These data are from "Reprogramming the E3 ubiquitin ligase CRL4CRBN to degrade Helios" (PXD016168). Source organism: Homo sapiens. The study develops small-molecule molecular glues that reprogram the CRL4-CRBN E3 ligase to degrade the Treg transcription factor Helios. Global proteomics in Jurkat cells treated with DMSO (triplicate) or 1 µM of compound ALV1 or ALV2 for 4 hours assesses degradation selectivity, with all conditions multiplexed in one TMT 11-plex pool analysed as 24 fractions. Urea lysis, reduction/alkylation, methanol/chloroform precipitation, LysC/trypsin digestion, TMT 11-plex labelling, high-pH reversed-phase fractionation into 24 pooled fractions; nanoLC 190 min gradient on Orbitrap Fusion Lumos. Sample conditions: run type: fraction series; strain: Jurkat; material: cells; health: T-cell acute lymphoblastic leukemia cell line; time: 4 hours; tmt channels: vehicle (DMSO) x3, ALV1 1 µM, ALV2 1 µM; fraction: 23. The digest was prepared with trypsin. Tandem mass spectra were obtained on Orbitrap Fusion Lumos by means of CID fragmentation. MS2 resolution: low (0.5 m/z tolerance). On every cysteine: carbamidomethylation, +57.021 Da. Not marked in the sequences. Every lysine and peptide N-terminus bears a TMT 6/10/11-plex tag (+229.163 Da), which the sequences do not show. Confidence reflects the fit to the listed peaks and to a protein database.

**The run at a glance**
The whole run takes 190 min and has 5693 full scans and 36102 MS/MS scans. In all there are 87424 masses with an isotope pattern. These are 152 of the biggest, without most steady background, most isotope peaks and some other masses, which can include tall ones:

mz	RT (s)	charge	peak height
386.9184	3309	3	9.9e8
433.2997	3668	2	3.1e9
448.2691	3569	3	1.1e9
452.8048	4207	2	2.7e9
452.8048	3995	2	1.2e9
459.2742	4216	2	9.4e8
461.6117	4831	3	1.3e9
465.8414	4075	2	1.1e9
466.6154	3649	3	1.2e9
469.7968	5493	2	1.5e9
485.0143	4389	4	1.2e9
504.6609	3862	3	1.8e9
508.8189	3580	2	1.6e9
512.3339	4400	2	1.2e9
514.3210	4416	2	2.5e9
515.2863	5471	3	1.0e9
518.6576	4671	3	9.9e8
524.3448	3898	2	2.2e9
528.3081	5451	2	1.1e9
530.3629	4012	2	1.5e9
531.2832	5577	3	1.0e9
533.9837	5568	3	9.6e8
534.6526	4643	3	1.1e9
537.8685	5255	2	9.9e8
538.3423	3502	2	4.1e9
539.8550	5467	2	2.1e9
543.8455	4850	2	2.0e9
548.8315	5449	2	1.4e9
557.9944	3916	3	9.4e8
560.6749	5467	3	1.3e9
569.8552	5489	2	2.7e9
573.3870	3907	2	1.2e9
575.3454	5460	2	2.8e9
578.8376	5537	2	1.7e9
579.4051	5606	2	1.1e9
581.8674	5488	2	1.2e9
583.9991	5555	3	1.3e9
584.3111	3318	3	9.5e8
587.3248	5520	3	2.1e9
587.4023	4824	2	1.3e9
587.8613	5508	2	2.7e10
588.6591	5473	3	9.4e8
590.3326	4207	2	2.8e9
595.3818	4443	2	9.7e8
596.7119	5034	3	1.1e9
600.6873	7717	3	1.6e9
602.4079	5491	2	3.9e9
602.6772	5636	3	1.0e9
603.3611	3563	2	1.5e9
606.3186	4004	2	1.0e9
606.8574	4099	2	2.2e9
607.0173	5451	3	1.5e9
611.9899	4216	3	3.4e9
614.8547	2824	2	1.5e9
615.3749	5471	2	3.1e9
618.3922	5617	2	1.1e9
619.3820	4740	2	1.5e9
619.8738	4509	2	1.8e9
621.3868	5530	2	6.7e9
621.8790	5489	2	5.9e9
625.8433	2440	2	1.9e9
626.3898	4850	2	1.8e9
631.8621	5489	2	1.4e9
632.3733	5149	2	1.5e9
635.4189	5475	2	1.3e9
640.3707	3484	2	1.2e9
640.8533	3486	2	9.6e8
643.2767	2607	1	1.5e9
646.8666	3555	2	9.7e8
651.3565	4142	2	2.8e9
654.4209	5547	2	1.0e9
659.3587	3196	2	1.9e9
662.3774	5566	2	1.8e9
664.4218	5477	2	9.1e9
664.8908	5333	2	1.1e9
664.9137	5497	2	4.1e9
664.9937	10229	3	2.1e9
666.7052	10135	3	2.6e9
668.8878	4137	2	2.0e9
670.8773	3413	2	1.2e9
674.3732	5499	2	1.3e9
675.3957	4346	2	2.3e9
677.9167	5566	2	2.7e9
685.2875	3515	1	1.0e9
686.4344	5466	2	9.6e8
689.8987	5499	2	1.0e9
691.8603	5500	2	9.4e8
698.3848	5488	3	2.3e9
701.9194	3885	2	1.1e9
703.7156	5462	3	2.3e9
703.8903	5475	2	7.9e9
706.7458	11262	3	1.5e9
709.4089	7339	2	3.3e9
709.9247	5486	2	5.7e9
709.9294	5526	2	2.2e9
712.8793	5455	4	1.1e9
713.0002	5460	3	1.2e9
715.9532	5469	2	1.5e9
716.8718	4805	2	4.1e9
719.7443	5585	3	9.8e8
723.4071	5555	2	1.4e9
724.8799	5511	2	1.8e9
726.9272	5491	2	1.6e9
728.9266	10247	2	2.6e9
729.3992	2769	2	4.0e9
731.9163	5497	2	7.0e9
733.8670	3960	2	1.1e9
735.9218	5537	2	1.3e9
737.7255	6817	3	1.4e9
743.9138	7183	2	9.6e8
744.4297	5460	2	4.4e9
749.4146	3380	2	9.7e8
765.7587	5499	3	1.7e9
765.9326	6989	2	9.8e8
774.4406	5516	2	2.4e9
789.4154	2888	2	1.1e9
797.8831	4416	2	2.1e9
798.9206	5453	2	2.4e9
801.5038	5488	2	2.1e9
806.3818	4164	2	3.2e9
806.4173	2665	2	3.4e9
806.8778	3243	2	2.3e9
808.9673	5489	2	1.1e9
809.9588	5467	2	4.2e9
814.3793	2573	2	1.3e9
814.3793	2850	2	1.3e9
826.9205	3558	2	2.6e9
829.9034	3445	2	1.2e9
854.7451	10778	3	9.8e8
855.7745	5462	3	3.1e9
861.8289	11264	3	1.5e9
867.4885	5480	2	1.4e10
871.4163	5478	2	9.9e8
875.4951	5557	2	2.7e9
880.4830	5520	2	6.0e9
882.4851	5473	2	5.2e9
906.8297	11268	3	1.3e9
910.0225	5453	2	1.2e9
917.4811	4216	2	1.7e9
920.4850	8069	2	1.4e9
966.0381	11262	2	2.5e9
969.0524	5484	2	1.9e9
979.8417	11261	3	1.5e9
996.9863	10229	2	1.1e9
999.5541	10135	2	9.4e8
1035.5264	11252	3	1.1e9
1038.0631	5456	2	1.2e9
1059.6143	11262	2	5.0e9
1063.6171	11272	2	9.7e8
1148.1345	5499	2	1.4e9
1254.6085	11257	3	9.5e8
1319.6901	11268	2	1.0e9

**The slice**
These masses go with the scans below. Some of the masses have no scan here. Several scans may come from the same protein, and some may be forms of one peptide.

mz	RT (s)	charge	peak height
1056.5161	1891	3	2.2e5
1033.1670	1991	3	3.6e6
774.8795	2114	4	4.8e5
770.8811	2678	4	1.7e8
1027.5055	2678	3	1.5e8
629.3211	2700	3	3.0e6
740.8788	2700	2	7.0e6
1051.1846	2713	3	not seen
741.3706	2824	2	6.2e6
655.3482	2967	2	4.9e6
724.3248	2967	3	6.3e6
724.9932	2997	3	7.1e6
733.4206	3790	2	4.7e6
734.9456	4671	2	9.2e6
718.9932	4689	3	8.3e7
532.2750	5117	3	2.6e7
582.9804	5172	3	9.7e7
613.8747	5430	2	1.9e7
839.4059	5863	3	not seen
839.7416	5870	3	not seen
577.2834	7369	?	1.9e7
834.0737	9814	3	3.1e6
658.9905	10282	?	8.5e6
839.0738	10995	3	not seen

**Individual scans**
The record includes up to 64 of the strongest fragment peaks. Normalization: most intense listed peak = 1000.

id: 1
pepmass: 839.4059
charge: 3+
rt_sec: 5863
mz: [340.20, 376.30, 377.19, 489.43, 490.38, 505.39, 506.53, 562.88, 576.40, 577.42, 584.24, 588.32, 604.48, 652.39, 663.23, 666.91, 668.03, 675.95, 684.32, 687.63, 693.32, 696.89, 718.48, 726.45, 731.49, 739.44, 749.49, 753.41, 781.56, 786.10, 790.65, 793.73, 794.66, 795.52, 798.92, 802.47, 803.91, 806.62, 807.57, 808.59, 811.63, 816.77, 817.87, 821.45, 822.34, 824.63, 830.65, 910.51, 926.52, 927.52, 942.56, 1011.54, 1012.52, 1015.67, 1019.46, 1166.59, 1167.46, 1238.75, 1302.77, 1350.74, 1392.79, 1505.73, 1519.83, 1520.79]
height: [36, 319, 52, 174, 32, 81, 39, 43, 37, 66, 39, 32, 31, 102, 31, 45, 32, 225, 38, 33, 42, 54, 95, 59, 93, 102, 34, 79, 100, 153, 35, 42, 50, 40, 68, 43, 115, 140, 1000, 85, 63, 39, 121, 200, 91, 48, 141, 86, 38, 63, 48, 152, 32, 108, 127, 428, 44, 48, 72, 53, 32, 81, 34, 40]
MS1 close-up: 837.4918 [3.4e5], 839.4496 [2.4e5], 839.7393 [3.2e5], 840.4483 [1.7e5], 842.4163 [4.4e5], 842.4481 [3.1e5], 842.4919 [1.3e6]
Matches:
* LTDSEDEFPEITEEM[Oxidation]EK: very high
Peak labels:
y1	376.30
y1 isotope	377.19
y2	505.39
y7^2	562.88
y3	652.39
y9-H2O^2	666.91
y9^2	675.95
b10^2	696.89
y10^2	749.49
b11^2	753.41
y4	781.56
b12^2	803.91
y5	910.51
y6	1011.54
y6 isotope	1012.52
b7	1019.46
b8	1166.59
b8 isotope	1167.46
y9	1350.74
b10	1392.79
b11	1505.73

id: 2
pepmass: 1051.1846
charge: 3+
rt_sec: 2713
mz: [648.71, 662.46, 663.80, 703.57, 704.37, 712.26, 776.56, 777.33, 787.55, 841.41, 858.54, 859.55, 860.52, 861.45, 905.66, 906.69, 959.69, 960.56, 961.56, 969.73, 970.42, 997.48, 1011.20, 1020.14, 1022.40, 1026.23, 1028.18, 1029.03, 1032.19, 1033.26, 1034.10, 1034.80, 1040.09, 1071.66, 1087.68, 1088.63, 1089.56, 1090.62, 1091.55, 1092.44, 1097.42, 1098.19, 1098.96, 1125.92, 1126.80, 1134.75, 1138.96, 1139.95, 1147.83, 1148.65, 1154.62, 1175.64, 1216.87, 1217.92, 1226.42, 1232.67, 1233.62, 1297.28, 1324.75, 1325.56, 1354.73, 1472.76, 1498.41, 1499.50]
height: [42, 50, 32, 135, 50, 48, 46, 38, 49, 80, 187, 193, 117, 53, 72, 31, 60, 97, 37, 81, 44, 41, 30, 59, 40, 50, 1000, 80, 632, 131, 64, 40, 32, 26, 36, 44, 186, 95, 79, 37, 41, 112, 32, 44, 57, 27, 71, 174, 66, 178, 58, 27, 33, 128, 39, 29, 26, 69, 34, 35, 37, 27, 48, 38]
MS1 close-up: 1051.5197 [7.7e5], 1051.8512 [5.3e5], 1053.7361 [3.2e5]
Matches:
* MQVDQEEPHVEEQQQQTPAENKA: high
Peak labels:
b4	703.57
b11^2	776.56
y6	858.54
y7	959.69
b6	960.56
b6 isotope	961.56
y16^2	1032.19
b7-H2O	1071.66
y8	1087.68
b7	1089.56
b7 isotope	1090.62

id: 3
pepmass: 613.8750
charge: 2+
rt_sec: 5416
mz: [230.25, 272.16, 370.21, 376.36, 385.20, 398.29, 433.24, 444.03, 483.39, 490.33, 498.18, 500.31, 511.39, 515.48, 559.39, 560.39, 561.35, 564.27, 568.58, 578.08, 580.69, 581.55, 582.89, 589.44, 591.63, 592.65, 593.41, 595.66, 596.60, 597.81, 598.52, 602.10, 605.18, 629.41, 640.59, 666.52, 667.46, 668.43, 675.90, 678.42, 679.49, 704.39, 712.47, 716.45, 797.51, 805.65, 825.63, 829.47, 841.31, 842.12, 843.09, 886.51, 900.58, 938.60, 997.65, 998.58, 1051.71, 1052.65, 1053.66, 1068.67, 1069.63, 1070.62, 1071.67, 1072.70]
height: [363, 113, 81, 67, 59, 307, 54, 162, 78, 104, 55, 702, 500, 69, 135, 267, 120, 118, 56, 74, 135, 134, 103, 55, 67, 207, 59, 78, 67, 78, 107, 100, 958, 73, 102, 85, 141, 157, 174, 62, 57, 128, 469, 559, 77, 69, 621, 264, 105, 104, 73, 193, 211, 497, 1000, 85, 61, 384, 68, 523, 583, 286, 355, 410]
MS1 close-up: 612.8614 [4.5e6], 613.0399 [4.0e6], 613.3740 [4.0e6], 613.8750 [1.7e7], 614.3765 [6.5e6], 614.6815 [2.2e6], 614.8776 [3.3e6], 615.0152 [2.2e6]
Matches:
* PAISNILNR: very high
Peak labels:
y2-NH3	272.16
a2	370.21
y3-NH3	385.20
b2	398.29
a3	483.39
b3	511.39
y4	515.48
b4	598.52
p-H2O^2	605.18
y5	629.41
b5	712.47
y6	716.45
a6	797.51
b6	825.63
y7	829.47
y8	900.58
b7	938.60
b8	1052.65
b8 isotope	1053.66

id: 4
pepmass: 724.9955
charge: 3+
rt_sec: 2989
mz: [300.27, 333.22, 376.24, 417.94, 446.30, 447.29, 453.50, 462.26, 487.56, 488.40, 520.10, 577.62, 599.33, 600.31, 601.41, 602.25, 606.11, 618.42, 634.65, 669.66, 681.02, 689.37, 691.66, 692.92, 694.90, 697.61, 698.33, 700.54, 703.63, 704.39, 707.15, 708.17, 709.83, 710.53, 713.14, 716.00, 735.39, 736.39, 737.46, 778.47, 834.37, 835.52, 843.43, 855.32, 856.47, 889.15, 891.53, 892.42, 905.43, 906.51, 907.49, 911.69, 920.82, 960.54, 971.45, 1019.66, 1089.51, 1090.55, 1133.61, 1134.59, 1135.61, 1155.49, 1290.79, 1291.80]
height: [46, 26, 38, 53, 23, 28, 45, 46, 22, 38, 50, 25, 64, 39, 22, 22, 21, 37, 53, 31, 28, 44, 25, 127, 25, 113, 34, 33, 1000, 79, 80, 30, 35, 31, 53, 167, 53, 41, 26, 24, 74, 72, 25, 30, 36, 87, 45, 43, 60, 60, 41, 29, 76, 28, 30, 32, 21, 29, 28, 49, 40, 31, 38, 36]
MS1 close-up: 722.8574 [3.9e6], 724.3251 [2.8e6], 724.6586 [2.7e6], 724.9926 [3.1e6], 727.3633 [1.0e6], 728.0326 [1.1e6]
Matches:
* ESCEVALDM[Oxidation]YEHETGR as its M+2 isotope: very high
Peak labels:
y3	333.22
b2	446.30
y4	462.26
y5	599.33
b4	735.39
b5	834.37
y7	891.53
b6	905.43
b8	1133.61

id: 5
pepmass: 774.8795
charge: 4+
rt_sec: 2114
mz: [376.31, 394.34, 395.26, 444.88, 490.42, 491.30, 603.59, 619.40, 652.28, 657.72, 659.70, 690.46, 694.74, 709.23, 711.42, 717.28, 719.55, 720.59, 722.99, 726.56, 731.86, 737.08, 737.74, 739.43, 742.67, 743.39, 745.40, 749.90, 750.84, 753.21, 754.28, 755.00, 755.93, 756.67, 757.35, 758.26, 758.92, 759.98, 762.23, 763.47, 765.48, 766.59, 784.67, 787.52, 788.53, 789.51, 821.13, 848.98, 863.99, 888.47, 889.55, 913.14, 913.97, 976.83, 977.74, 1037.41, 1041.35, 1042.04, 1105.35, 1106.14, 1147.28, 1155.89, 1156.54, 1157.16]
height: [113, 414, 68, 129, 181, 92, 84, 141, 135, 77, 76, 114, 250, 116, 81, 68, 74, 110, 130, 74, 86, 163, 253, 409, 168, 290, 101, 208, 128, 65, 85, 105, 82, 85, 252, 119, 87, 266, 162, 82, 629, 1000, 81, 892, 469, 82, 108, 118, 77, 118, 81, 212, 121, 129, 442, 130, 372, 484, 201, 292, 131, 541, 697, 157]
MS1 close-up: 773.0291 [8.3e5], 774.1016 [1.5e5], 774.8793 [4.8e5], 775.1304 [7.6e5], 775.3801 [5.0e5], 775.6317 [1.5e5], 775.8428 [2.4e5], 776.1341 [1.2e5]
Matches:
* M[Oxidation]QVDQEEPHVEEQQQQTPAENK: very high
Peak labels:
y1	376.31
y5^2	394.34
y6^2	444.88
y2	490.42
y3	619.40
y4	690.46
b4	719.55
y11^2	765.48
b11^2	784.67
y5	787.52
y5 isotope	788.53
b12^2	848.98
y6	888.47
y6 isotope	889.55
b13^2	913.14
b15^2	1041.35
b16^2 or b7	1105.35
b17^2	1155.89

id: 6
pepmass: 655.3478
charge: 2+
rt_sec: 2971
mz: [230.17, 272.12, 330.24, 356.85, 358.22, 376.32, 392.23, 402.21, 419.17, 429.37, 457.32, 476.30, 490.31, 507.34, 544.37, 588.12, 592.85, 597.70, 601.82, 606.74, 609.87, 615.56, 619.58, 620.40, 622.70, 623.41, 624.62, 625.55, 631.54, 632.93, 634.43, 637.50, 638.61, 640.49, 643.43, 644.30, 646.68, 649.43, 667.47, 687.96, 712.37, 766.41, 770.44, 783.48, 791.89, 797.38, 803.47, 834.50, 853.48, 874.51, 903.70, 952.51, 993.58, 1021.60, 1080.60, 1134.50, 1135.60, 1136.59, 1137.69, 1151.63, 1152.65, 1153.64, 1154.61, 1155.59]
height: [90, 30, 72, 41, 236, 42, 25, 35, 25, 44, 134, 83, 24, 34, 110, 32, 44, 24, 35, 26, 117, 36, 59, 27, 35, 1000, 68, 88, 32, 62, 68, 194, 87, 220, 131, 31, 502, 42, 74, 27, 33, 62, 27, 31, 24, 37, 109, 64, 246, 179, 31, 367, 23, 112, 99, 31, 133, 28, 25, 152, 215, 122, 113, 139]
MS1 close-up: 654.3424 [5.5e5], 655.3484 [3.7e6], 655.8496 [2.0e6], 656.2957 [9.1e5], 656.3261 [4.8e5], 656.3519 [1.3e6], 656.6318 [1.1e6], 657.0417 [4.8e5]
Matches:
* QVSVCAFNR: very high
Peak labels:
y2-NH3	272.12
a1	330.24
b1	358.22
y3-NH3	419.17
a2	429.37
b2	457.32
y4-NH3	490.31
y4	507.34
b3	544.37
b4	643.43
b4 isotope	644.30
p-H2O^2	646.68
y5	667.47
y6	766.41
b5	803.47
y7	853.48
b6	874.51
y8	952.51
a7	993.58
b7	1021.60
b8	1135.60
b8 isotope	1136.59

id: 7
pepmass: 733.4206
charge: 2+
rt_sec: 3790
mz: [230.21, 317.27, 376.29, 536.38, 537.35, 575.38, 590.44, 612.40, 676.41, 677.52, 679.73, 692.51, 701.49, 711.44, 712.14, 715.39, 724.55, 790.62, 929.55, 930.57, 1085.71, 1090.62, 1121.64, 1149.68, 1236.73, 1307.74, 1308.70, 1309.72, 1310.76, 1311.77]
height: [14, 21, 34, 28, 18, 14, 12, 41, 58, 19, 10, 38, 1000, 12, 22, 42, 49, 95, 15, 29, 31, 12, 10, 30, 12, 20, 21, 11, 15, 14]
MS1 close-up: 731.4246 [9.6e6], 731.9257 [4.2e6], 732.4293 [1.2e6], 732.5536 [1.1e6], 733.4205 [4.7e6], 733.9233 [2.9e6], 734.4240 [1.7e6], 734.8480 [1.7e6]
Matches:
* SPM[Oxidation]DLSTIK: high
Peak labels:
b1	317.27
y1	376.29
y3	590.44
b4	676.41
p-H2O^2	724.55
y5	790.62
b8	1090.62
y8	1149.68

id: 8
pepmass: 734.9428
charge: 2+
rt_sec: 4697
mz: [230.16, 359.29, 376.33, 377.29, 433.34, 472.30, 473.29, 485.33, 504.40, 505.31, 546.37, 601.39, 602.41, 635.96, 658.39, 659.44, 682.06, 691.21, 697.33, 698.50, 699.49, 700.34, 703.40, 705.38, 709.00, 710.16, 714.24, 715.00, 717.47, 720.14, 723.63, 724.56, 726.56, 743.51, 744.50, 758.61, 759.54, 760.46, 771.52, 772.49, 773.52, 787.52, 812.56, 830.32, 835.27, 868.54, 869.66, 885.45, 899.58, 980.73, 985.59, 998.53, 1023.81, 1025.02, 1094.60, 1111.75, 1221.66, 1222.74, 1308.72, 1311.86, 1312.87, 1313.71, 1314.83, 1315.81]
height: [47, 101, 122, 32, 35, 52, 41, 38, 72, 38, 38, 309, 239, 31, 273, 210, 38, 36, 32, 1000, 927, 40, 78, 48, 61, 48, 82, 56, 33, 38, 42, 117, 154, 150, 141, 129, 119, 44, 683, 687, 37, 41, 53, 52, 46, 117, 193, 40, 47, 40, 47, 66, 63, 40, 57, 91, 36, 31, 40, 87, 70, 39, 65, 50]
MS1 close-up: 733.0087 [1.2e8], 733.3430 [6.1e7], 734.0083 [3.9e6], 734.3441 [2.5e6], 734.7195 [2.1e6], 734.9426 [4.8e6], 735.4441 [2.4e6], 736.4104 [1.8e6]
Matches:
* ELEGLPPGAK: very high
Peak labels:
b1	359.29
y1	376.33
y1 isotope	377.29
b2	472.30
y3	504.40
y4 or b3	601.39
b4	658.39
y5	698.50
a5	743.51
b5	771.52
y7 or b6	868.54

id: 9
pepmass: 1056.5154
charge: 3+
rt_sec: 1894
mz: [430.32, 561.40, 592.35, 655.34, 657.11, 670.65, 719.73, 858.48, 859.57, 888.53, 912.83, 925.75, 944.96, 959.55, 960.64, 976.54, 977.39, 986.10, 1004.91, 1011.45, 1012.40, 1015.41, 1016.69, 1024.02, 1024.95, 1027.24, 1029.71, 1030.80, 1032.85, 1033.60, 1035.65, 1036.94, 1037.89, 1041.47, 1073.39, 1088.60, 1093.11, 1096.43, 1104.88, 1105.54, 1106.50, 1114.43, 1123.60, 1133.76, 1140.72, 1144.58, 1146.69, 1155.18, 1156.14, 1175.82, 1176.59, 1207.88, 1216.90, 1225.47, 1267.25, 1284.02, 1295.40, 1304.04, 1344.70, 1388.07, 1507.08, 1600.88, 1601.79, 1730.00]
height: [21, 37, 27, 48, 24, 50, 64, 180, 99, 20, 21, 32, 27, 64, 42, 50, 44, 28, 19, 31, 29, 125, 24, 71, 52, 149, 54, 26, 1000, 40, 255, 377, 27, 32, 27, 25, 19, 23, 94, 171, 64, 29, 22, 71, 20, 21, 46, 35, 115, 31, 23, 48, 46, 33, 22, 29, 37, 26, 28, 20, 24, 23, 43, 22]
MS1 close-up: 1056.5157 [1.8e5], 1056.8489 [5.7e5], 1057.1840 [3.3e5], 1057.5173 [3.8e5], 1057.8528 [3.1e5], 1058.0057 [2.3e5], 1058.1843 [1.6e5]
Against scan 2, the neutral mass is about 15.99 Da heavier. Recurring here: that scan's y6 and y7. Moved by the same mass: scan 2's b6 to 976.54, b7 to 1105.54.
Matches:
* M[Oxidation]QVDQEEPHVEEQQQQTPAENKA: very high
Peak labels:
y3	561.40
y6	858.48
y6 isotope	859.57
y7	959.55
y7 isotope	960.64
b6	976.54
b22^3	1027.24
b16^2	1104.88
b7	1105.54
b7 isotope	1106.50
b20^2	1304.04
y12	1600.88
y13	1730.00

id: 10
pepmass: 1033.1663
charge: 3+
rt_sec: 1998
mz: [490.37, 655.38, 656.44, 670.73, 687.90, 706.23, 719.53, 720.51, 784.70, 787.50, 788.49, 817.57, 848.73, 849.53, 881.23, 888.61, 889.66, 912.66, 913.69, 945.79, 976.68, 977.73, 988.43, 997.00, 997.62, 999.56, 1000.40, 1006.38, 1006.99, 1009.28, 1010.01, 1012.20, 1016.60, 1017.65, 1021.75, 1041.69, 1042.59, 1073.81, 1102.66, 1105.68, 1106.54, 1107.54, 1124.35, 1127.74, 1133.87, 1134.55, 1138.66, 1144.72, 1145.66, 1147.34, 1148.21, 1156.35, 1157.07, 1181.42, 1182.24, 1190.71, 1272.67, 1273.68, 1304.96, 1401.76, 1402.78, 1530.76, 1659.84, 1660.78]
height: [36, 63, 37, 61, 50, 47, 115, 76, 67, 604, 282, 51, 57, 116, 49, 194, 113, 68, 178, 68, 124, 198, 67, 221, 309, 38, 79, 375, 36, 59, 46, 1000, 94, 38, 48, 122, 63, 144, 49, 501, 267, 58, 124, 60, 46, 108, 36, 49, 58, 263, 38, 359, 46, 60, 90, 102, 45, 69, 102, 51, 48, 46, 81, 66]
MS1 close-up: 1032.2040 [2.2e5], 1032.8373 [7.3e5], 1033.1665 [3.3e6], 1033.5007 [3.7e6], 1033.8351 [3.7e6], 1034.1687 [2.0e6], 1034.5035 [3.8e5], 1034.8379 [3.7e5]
Matches:
* M[Oxidation]QVDQEEPHVEEQ[Deamidated]QQQTPAENK: low
* M[Oxidation]QVDQEEPHVEEQQ[Deamidated]QQTPAENK: very low
* M[Oxidation]QVDQEEPHVEEQQQ[Deamidated]QTPAENK: very low
* M[Oxidation]QVDQ[Deamidated]EEPHVEEQQQQTPAENK: very low
Peak labels for the leading candidate:
y2	490.37
b4	719.53
b11^2	784.70
y5	787.50
y5 isotope	788.49
y6	888.61
y6 isotope	889.66
b13^2	913.69
b6	976.68
b14^2	977.73
y15^2	997.00
y7-NH3	999.56
y7	1016.60
y7 isotope	1017.65
b15^2	1041.69
b7 or b16^2	1105.68
y8-NH3	1127.74
y8	1144.72
b17-H2O^2	1147.34
b17^2	1156.35
y9	1272.67
b20^2	1304.96
y10	1401.76
y10 isotope	1402.78
y11	1530.76
y12	1659.84
y12 isotope	1660.78

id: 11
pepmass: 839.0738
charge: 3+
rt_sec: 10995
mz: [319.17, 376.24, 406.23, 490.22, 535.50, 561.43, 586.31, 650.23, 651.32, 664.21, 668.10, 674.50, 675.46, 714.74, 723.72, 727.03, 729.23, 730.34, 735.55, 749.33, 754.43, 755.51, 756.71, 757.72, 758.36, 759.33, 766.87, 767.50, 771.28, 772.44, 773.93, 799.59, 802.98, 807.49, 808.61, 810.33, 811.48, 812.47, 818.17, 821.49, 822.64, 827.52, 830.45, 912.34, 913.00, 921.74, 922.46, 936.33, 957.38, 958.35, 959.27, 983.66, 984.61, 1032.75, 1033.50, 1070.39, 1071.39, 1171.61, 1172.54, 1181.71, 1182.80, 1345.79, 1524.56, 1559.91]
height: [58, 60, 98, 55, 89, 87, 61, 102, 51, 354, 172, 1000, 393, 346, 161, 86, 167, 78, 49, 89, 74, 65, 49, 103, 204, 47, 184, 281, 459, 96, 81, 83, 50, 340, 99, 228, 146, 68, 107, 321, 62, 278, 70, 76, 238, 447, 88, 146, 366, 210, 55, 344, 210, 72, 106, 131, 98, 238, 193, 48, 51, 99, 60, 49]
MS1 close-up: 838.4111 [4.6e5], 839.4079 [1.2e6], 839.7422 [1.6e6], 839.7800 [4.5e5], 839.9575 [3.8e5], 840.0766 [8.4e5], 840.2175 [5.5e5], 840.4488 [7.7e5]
Matches:
* LAFLPPDPTYTLM[Oxidation]CDESGSR: very high
Peak labels:
y3	319.17
y4	406.23
b3	561.43
y10^2	586.31
y6	650.23
y6 isotope	651.32
b10-H2O^2	664.21
y11^2	668.10
b4	674.50
b4 isotope	675.46
b11-H2O^2	714.74
b11^2	723.72
y13^2	766.87
b12-H2O^2	771.28
y7	810.33
y7 isotope	811.48
y16-H2O^2	912.34
y16^2	921.74
y8	957.38
y8 isotope	958.35
b7	983.66
b7 isotope	984.61
y9	1070.39
y9 isotope	1071.39
b9	1181.71

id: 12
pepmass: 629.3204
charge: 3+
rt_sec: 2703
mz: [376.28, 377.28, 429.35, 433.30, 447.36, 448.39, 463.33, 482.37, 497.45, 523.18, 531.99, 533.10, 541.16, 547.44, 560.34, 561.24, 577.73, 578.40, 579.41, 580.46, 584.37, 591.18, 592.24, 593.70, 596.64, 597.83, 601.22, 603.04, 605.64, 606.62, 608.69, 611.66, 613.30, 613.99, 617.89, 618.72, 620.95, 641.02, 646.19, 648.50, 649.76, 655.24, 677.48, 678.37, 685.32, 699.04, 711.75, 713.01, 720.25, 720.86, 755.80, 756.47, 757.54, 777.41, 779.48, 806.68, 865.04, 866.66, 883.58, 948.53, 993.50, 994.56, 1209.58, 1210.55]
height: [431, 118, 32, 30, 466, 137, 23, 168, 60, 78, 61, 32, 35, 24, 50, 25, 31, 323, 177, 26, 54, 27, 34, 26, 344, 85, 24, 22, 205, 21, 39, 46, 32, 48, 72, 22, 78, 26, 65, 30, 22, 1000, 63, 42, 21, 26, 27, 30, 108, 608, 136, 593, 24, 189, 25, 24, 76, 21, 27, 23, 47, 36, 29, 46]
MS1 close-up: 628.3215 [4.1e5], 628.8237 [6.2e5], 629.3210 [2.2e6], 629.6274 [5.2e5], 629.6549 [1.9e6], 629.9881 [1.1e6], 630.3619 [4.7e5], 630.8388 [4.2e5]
Matches:
* TTESSEESEVMAK: very high
Peak labels:
y1	376.28
y1 isotope	377.28
y2-H2O	429.35
y2	447.36
y2 isotope	448.39
y3	578.40
b9-H2O^2	596.64
b9^2	605.64
b4	648.50
b10^2	655.24
y4	677.48
b11^2	720.25
b12^2	755.80
b7	993.50
b7 isotope	994.56
b9	1209.58

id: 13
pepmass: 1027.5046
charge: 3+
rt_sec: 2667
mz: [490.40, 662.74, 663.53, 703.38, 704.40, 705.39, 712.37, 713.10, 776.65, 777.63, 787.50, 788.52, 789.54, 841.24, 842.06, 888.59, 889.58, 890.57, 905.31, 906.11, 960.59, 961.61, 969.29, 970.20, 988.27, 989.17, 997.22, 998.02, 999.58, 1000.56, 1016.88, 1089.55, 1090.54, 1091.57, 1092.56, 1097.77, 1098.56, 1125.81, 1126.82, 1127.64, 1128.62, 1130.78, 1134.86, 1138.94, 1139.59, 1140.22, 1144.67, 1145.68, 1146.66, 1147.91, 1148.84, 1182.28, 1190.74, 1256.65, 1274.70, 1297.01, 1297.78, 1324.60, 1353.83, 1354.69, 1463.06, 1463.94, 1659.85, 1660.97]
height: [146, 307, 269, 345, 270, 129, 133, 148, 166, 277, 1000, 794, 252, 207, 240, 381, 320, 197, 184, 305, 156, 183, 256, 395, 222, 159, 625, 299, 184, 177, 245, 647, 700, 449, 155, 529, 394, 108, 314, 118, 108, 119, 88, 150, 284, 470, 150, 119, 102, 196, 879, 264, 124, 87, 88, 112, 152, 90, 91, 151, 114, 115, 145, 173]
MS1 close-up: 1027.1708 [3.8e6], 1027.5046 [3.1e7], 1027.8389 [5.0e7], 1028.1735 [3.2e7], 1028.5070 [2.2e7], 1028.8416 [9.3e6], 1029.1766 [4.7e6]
Against scan 5, this peptide measures about 16.00 Da lighter. Recurring here: scan 5's y2, y5 and y6. Shifted by that mass, divided by the ion's charge: scan 5's b4 to 703.38, b11^2 to 776.65, b12^2 to 841.24, b13^2 to 905.31, b17^2 to 1147.91.
Matches:
* MQVDQEEPHVEEQQQQTPAENK: very high
Peak labels:
y2	490.40
b9^2	662.74
b4	703.38
b11^2	776.65
y5	787.50
b12^2	841.24
y6	888.59
b13^2	905.31
b6	960.59
b14^2	969.29
y7-NH3	999.58
b7	1089.55
y17^2	1125.81
y8	1144.67
y8 isotope	1145.68
b17^2	1147.91
y20^2	1297.01

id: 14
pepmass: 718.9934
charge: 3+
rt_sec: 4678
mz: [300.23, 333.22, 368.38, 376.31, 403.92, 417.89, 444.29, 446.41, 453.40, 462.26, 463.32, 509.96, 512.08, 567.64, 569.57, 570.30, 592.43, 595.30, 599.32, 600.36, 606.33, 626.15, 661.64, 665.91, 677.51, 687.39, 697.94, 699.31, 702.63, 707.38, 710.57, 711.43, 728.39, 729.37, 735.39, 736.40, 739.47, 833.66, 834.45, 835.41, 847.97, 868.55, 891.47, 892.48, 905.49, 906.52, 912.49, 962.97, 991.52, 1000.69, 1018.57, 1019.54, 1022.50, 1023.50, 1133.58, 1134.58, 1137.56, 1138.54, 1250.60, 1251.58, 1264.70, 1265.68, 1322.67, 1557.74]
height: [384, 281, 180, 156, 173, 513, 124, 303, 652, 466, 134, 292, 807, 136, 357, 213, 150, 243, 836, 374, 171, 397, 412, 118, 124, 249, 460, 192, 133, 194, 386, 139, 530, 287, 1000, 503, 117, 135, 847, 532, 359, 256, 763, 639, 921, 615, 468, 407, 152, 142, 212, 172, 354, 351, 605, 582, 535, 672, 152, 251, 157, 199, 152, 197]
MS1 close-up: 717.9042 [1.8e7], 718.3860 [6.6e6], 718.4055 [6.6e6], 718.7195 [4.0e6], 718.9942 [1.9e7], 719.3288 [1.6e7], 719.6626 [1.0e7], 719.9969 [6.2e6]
Matches:
* ESCEVALDMYEHETGR: very high
Peak labels:
y5^2	300.23
y3	333.22
b4^2	368.38
y10^3 or b5^2	417.89
y4-H2O	444.29
b2 or y7^2	446.41
y4	462.26
y4 isotope	463.32
b7^2	509.96
y8^2	512.08
b8^2	567.64
y9^2	569.57
y5	599.32
y5 isotope	600.36
b3	606.33
y10^2	626.15
y11^2	661.64
a4	707.38
y6	728.39
y6 isotope	729.37
b4	735.39
b4 isotope	736.40
b5	834.45
b5 isotope	835.41
y7	891.47
b6	905.49
b6 isotope	906.52
b7	1018.57
b7 isotope	1019.54
y8	1022.50
b8	1133.58
y9	1137.56
y10	1250.60
b9	1264.70

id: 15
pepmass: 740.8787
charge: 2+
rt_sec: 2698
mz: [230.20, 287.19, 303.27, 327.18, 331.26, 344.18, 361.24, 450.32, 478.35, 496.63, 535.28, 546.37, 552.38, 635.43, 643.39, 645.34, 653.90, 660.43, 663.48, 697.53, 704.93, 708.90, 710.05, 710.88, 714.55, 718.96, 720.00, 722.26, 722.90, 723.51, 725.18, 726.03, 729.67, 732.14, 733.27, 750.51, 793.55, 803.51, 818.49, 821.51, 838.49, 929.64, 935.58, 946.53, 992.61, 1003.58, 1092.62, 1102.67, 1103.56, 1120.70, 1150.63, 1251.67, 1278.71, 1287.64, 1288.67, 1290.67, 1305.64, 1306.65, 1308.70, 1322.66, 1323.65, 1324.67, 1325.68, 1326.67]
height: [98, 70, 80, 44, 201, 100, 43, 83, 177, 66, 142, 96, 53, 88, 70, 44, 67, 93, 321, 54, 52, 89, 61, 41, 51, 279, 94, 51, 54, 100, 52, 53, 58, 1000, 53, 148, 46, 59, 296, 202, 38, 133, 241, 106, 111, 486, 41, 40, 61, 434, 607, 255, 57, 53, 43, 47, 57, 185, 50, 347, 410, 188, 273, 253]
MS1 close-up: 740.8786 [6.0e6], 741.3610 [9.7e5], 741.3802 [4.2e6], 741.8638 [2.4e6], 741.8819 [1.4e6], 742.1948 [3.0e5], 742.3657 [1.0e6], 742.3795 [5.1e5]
Matches:
* TFGQSANGQWR: very high
Peak labels:
a1	303.27
b1	331.26
y2-NH3	344.18
y2	361.24
a2	450.32
b2	478.35
b3	535.28
y4	546.37
a4	635.43
y5-NH3	643.39
b4-H2O	645.34
y5	660.43
b4	663.48
y6-NH3	714.55
p-H2O^2	732.14
b5	750.51
a6	793.55
b6-H2O	803.51
y7	818.49
b6	821.51
b7	935.58
y8	946.53
b8	992.61
y9	1003.58
a9	1092.62
b9-H2O	1102.67
b9-NH3	1103.56
b9	1120.70
y10	1150.63
a10	1278.71
b10	1306.65

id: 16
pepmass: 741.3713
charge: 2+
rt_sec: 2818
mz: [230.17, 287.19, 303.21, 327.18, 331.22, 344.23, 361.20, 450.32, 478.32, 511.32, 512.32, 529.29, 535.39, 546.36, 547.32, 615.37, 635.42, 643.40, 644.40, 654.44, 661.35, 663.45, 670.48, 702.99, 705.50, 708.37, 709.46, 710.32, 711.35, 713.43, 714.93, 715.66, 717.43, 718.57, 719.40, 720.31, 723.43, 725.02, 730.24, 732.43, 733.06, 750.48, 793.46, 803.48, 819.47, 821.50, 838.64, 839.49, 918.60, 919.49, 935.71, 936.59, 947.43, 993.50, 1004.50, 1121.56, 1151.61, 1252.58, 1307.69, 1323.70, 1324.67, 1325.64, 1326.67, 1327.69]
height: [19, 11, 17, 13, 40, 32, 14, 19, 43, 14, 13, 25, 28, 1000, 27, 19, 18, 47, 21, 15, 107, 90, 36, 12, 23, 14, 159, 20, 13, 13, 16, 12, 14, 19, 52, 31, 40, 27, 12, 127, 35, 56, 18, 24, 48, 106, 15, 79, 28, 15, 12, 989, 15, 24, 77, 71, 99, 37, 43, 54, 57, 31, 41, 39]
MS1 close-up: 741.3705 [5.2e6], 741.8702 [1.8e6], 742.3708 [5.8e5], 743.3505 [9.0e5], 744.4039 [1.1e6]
Relative to scan 15, this peptide measures about 0.99 Da heavier. Recurring here: that scan's b2, b3, b4, b5, b6 and y4.
Matches:
* TFGQSAN[Deamidated]GQWR: very high
Peak labels:
y2-NH3	344.23
b2	478.32
y4-NH3	529.29
b3	535.39
y4	546.36
y4 isotope	547.32
y5-H2O	643.40
y5	661.35
b4	663.45
b5	750.48
b6-H2O	803.48
y7	819.47
b6	821.50
b7-H2O	918.60
b7	936.59
b8	993.50
y9	1004.50
b9	1121.56
y10	1151.61
b10	1307.69

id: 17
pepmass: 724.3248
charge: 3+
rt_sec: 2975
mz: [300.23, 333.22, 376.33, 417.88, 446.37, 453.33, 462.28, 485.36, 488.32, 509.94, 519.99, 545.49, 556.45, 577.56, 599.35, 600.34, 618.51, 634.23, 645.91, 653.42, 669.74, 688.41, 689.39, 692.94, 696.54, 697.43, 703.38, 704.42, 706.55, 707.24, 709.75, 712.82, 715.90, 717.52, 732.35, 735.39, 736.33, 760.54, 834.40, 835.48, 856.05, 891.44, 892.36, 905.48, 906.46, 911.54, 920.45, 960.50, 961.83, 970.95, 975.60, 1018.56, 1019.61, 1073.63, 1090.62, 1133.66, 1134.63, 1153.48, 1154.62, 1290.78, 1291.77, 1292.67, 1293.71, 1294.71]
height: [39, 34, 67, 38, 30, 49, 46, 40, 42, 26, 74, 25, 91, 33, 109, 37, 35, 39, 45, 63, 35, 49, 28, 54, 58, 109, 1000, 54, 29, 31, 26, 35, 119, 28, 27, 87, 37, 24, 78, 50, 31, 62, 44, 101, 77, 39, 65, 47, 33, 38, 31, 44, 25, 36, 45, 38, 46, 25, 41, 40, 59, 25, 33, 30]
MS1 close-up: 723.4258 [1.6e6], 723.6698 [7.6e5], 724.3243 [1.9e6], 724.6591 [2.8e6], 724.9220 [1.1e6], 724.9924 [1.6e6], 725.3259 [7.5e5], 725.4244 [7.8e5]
Against scan 14, the neutral mass is about 15.99 Da heavier. Recurring here: scan 14's b6, b7, b8, y3, y4, y5, y5^2 and y7. Moved by the same mass: scan 14's y9 to 1153.48.
Matches:
* ESCEVALDM[Oxidation]YEHETGR: very high
Peak labels:
y5^2	300.23
y3	333.22
y4	462.28
y5	599.35
y5 isotope	600.34
b4	735.39
b4 isotope	736.33
b5	834.40
b5 isotope	835.48
y7	891.44
y7 isotope	892.36
b6	905.48
b7	1018.56
b7 isotope	1019.61
b8	1133.66
y9	1153.48

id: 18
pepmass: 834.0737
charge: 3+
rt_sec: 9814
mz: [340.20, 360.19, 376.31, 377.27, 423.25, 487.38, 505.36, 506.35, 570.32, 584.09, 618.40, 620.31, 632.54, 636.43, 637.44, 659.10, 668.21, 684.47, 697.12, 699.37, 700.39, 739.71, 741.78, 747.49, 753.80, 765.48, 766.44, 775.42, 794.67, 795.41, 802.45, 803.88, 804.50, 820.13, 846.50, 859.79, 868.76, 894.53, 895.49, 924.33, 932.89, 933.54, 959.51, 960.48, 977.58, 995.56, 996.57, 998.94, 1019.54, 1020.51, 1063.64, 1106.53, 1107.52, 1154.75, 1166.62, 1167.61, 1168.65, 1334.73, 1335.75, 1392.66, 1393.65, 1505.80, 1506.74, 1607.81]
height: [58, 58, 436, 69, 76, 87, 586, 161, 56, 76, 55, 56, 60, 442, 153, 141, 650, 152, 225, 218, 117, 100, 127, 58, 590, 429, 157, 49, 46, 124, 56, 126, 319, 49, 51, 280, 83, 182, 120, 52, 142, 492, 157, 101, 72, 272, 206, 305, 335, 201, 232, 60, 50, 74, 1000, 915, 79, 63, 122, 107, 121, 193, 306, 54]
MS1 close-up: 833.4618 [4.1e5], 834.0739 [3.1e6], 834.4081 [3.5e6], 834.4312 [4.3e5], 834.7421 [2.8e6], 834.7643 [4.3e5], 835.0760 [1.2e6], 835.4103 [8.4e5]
Compared with scan 1, this peptide measures about 16.00 Da lighter. Shared peaks include that scan's b8, b10, b10^2, b11, b11^2, b12^2, y1 and y2. Moved by the same mass: scan 1's y3 to 636.43, y4 to 765.48, y5 to 894.53, y6 to 995.56, y9 to 1334.73.
Matches:
* LTDSEDEFPEITEEMEK: very high
Peak labels:
y1	376.31
y1 isotope	377.27
y2-H2O	487.38
y2	505.36
y2 isotope	506.35
b8^2	584.09
b9^2	632.54
y3	636.43
y3 isotope	637.44
y9-H2O^2	659.10
y9^2	668.21
b10^2	697.12
y10^2	741.78
b11^2	753.80
y4	765.48
y4 isotope	766.44
b5	775.42
b12^2	803.88
b13^2	868.76
y5	894.53
y5 isotope	895.49
b14^2	932.89
y6-H2O	977.58
y6	995.56
y6 isotope	996.57
b15^2	998.94
b7	1019.54
b7 isotope	1020.51
b8	1166.62
b8 isotope	1167.61
y9	1334.73
b10	1392.66
b11	1505.80

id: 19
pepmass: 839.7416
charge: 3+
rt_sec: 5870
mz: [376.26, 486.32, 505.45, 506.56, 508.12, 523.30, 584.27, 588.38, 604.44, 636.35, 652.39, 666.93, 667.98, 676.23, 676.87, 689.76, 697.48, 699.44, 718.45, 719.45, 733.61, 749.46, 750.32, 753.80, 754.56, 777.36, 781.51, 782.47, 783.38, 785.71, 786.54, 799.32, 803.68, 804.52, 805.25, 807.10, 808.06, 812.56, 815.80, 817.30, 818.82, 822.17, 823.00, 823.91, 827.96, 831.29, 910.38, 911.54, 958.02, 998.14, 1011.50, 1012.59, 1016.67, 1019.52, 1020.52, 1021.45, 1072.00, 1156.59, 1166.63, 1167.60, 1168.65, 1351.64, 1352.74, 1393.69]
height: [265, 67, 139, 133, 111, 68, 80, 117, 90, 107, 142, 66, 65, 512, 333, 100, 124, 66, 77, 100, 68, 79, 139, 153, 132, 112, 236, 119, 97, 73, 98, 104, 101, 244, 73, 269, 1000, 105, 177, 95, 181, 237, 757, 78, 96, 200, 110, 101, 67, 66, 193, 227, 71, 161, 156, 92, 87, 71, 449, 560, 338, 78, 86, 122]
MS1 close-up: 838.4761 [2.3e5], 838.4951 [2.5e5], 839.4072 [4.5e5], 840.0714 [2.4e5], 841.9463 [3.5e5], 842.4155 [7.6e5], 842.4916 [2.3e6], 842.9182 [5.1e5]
Matches:
* LTDSEDEFPEITEEM[Oxidation]EK as its M+1 isotope: very high
Peak labels:
y1	376.26
y2	505.45
b8^2	584.27
y3	652.39
y9-H2O^2	666.93
y9^2	676.23
y10^2	749.46
y4	781.51
y4 isotope	782.47
y5	910.38
y6	1011.50
b7	1019.52
b8	1166.63

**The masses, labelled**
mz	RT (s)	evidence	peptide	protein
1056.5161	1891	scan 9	M[Oxidation]QVDQEEPHVEEQQQQTPAENKA	HSPA4
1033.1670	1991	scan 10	M[Oxidation]QVDQEEPHVEEQ[Deamidated]QQQTPAENK (site uncertain)	HSPA4
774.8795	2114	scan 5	M[Oxidation]QVDQEEPHVEEQQQQTPAENK	HSPA4
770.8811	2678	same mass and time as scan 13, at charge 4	MQVDQEEPHVEEQQQQTPAENK	HSPA4
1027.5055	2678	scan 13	MQVDQEEPHVEEQQQQTPAENK	HSPA4
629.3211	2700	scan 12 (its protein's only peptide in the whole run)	TTESSEESEVMAK	DGKD (rests on one peptide)
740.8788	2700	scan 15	TFGQSANGQWR	SENP1
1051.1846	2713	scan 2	MQVDQEEPHVEEQQQQTPAENKA	HSPA4
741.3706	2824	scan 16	TFGQSAN[Deamidated]GQWR	SENP1
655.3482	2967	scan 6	QVSVCAFNR	HSPA4
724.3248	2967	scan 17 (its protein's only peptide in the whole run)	ESCEVALDM[Oxidation]YEHETGR	DOHH (rests on one peptide)
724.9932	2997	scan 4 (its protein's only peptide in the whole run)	ESCEVALDM[Oxidation]YEHETGR as its M+2 isotope	DOHH (rests on one peptide)
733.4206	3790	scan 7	SPM[Oxidation]DLSTIK	EP300
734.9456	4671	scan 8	ELEGLPPGAK	ZNF280C
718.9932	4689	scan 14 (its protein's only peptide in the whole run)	ESCEVALDMYEHETGR	DOHH (rests on one peptide)
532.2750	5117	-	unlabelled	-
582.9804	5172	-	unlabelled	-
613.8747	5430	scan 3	PAISNILNR	ZNF280C (or a close relative)
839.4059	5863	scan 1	LTDSEDEFPEITEEM[Oxidation]EK	SENP1
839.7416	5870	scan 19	LTDSEDEFPEITEEM[Oxidation]EK as its M+1 isotope	SENP1
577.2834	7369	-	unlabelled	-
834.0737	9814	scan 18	LTDSEDEFPEITEEMEK	SENP1
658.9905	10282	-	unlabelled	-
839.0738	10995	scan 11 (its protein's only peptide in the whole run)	LAFLPPDPTYTLM[Oxidation]CDESGSR	ABHD17B (rests on one peptide)

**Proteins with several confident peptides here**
- Scans 1, 15, 16, 18 and 19: 2 peptides of Sentrin-specific protease 1 (SENP1, Q9P0U3). These scans cover residues 89-99 and 413-429 of its 644 residues.
- Scans 2, 5, 6, 9, 10 and 13: 3 peptides of Heat shock 70 kDa protein 4 (HSPA4, P34932). These scans cover residues 209-217 and 522-544 of its 840 residues.
- Scans 3 and 8: 2 peptides of Zinc finger protein 280C (ZNF280C, Q8ND82). These scans cover residues 56-64 and 500-509 of its 737 residues. 1 of the peptides could also come from a close relative.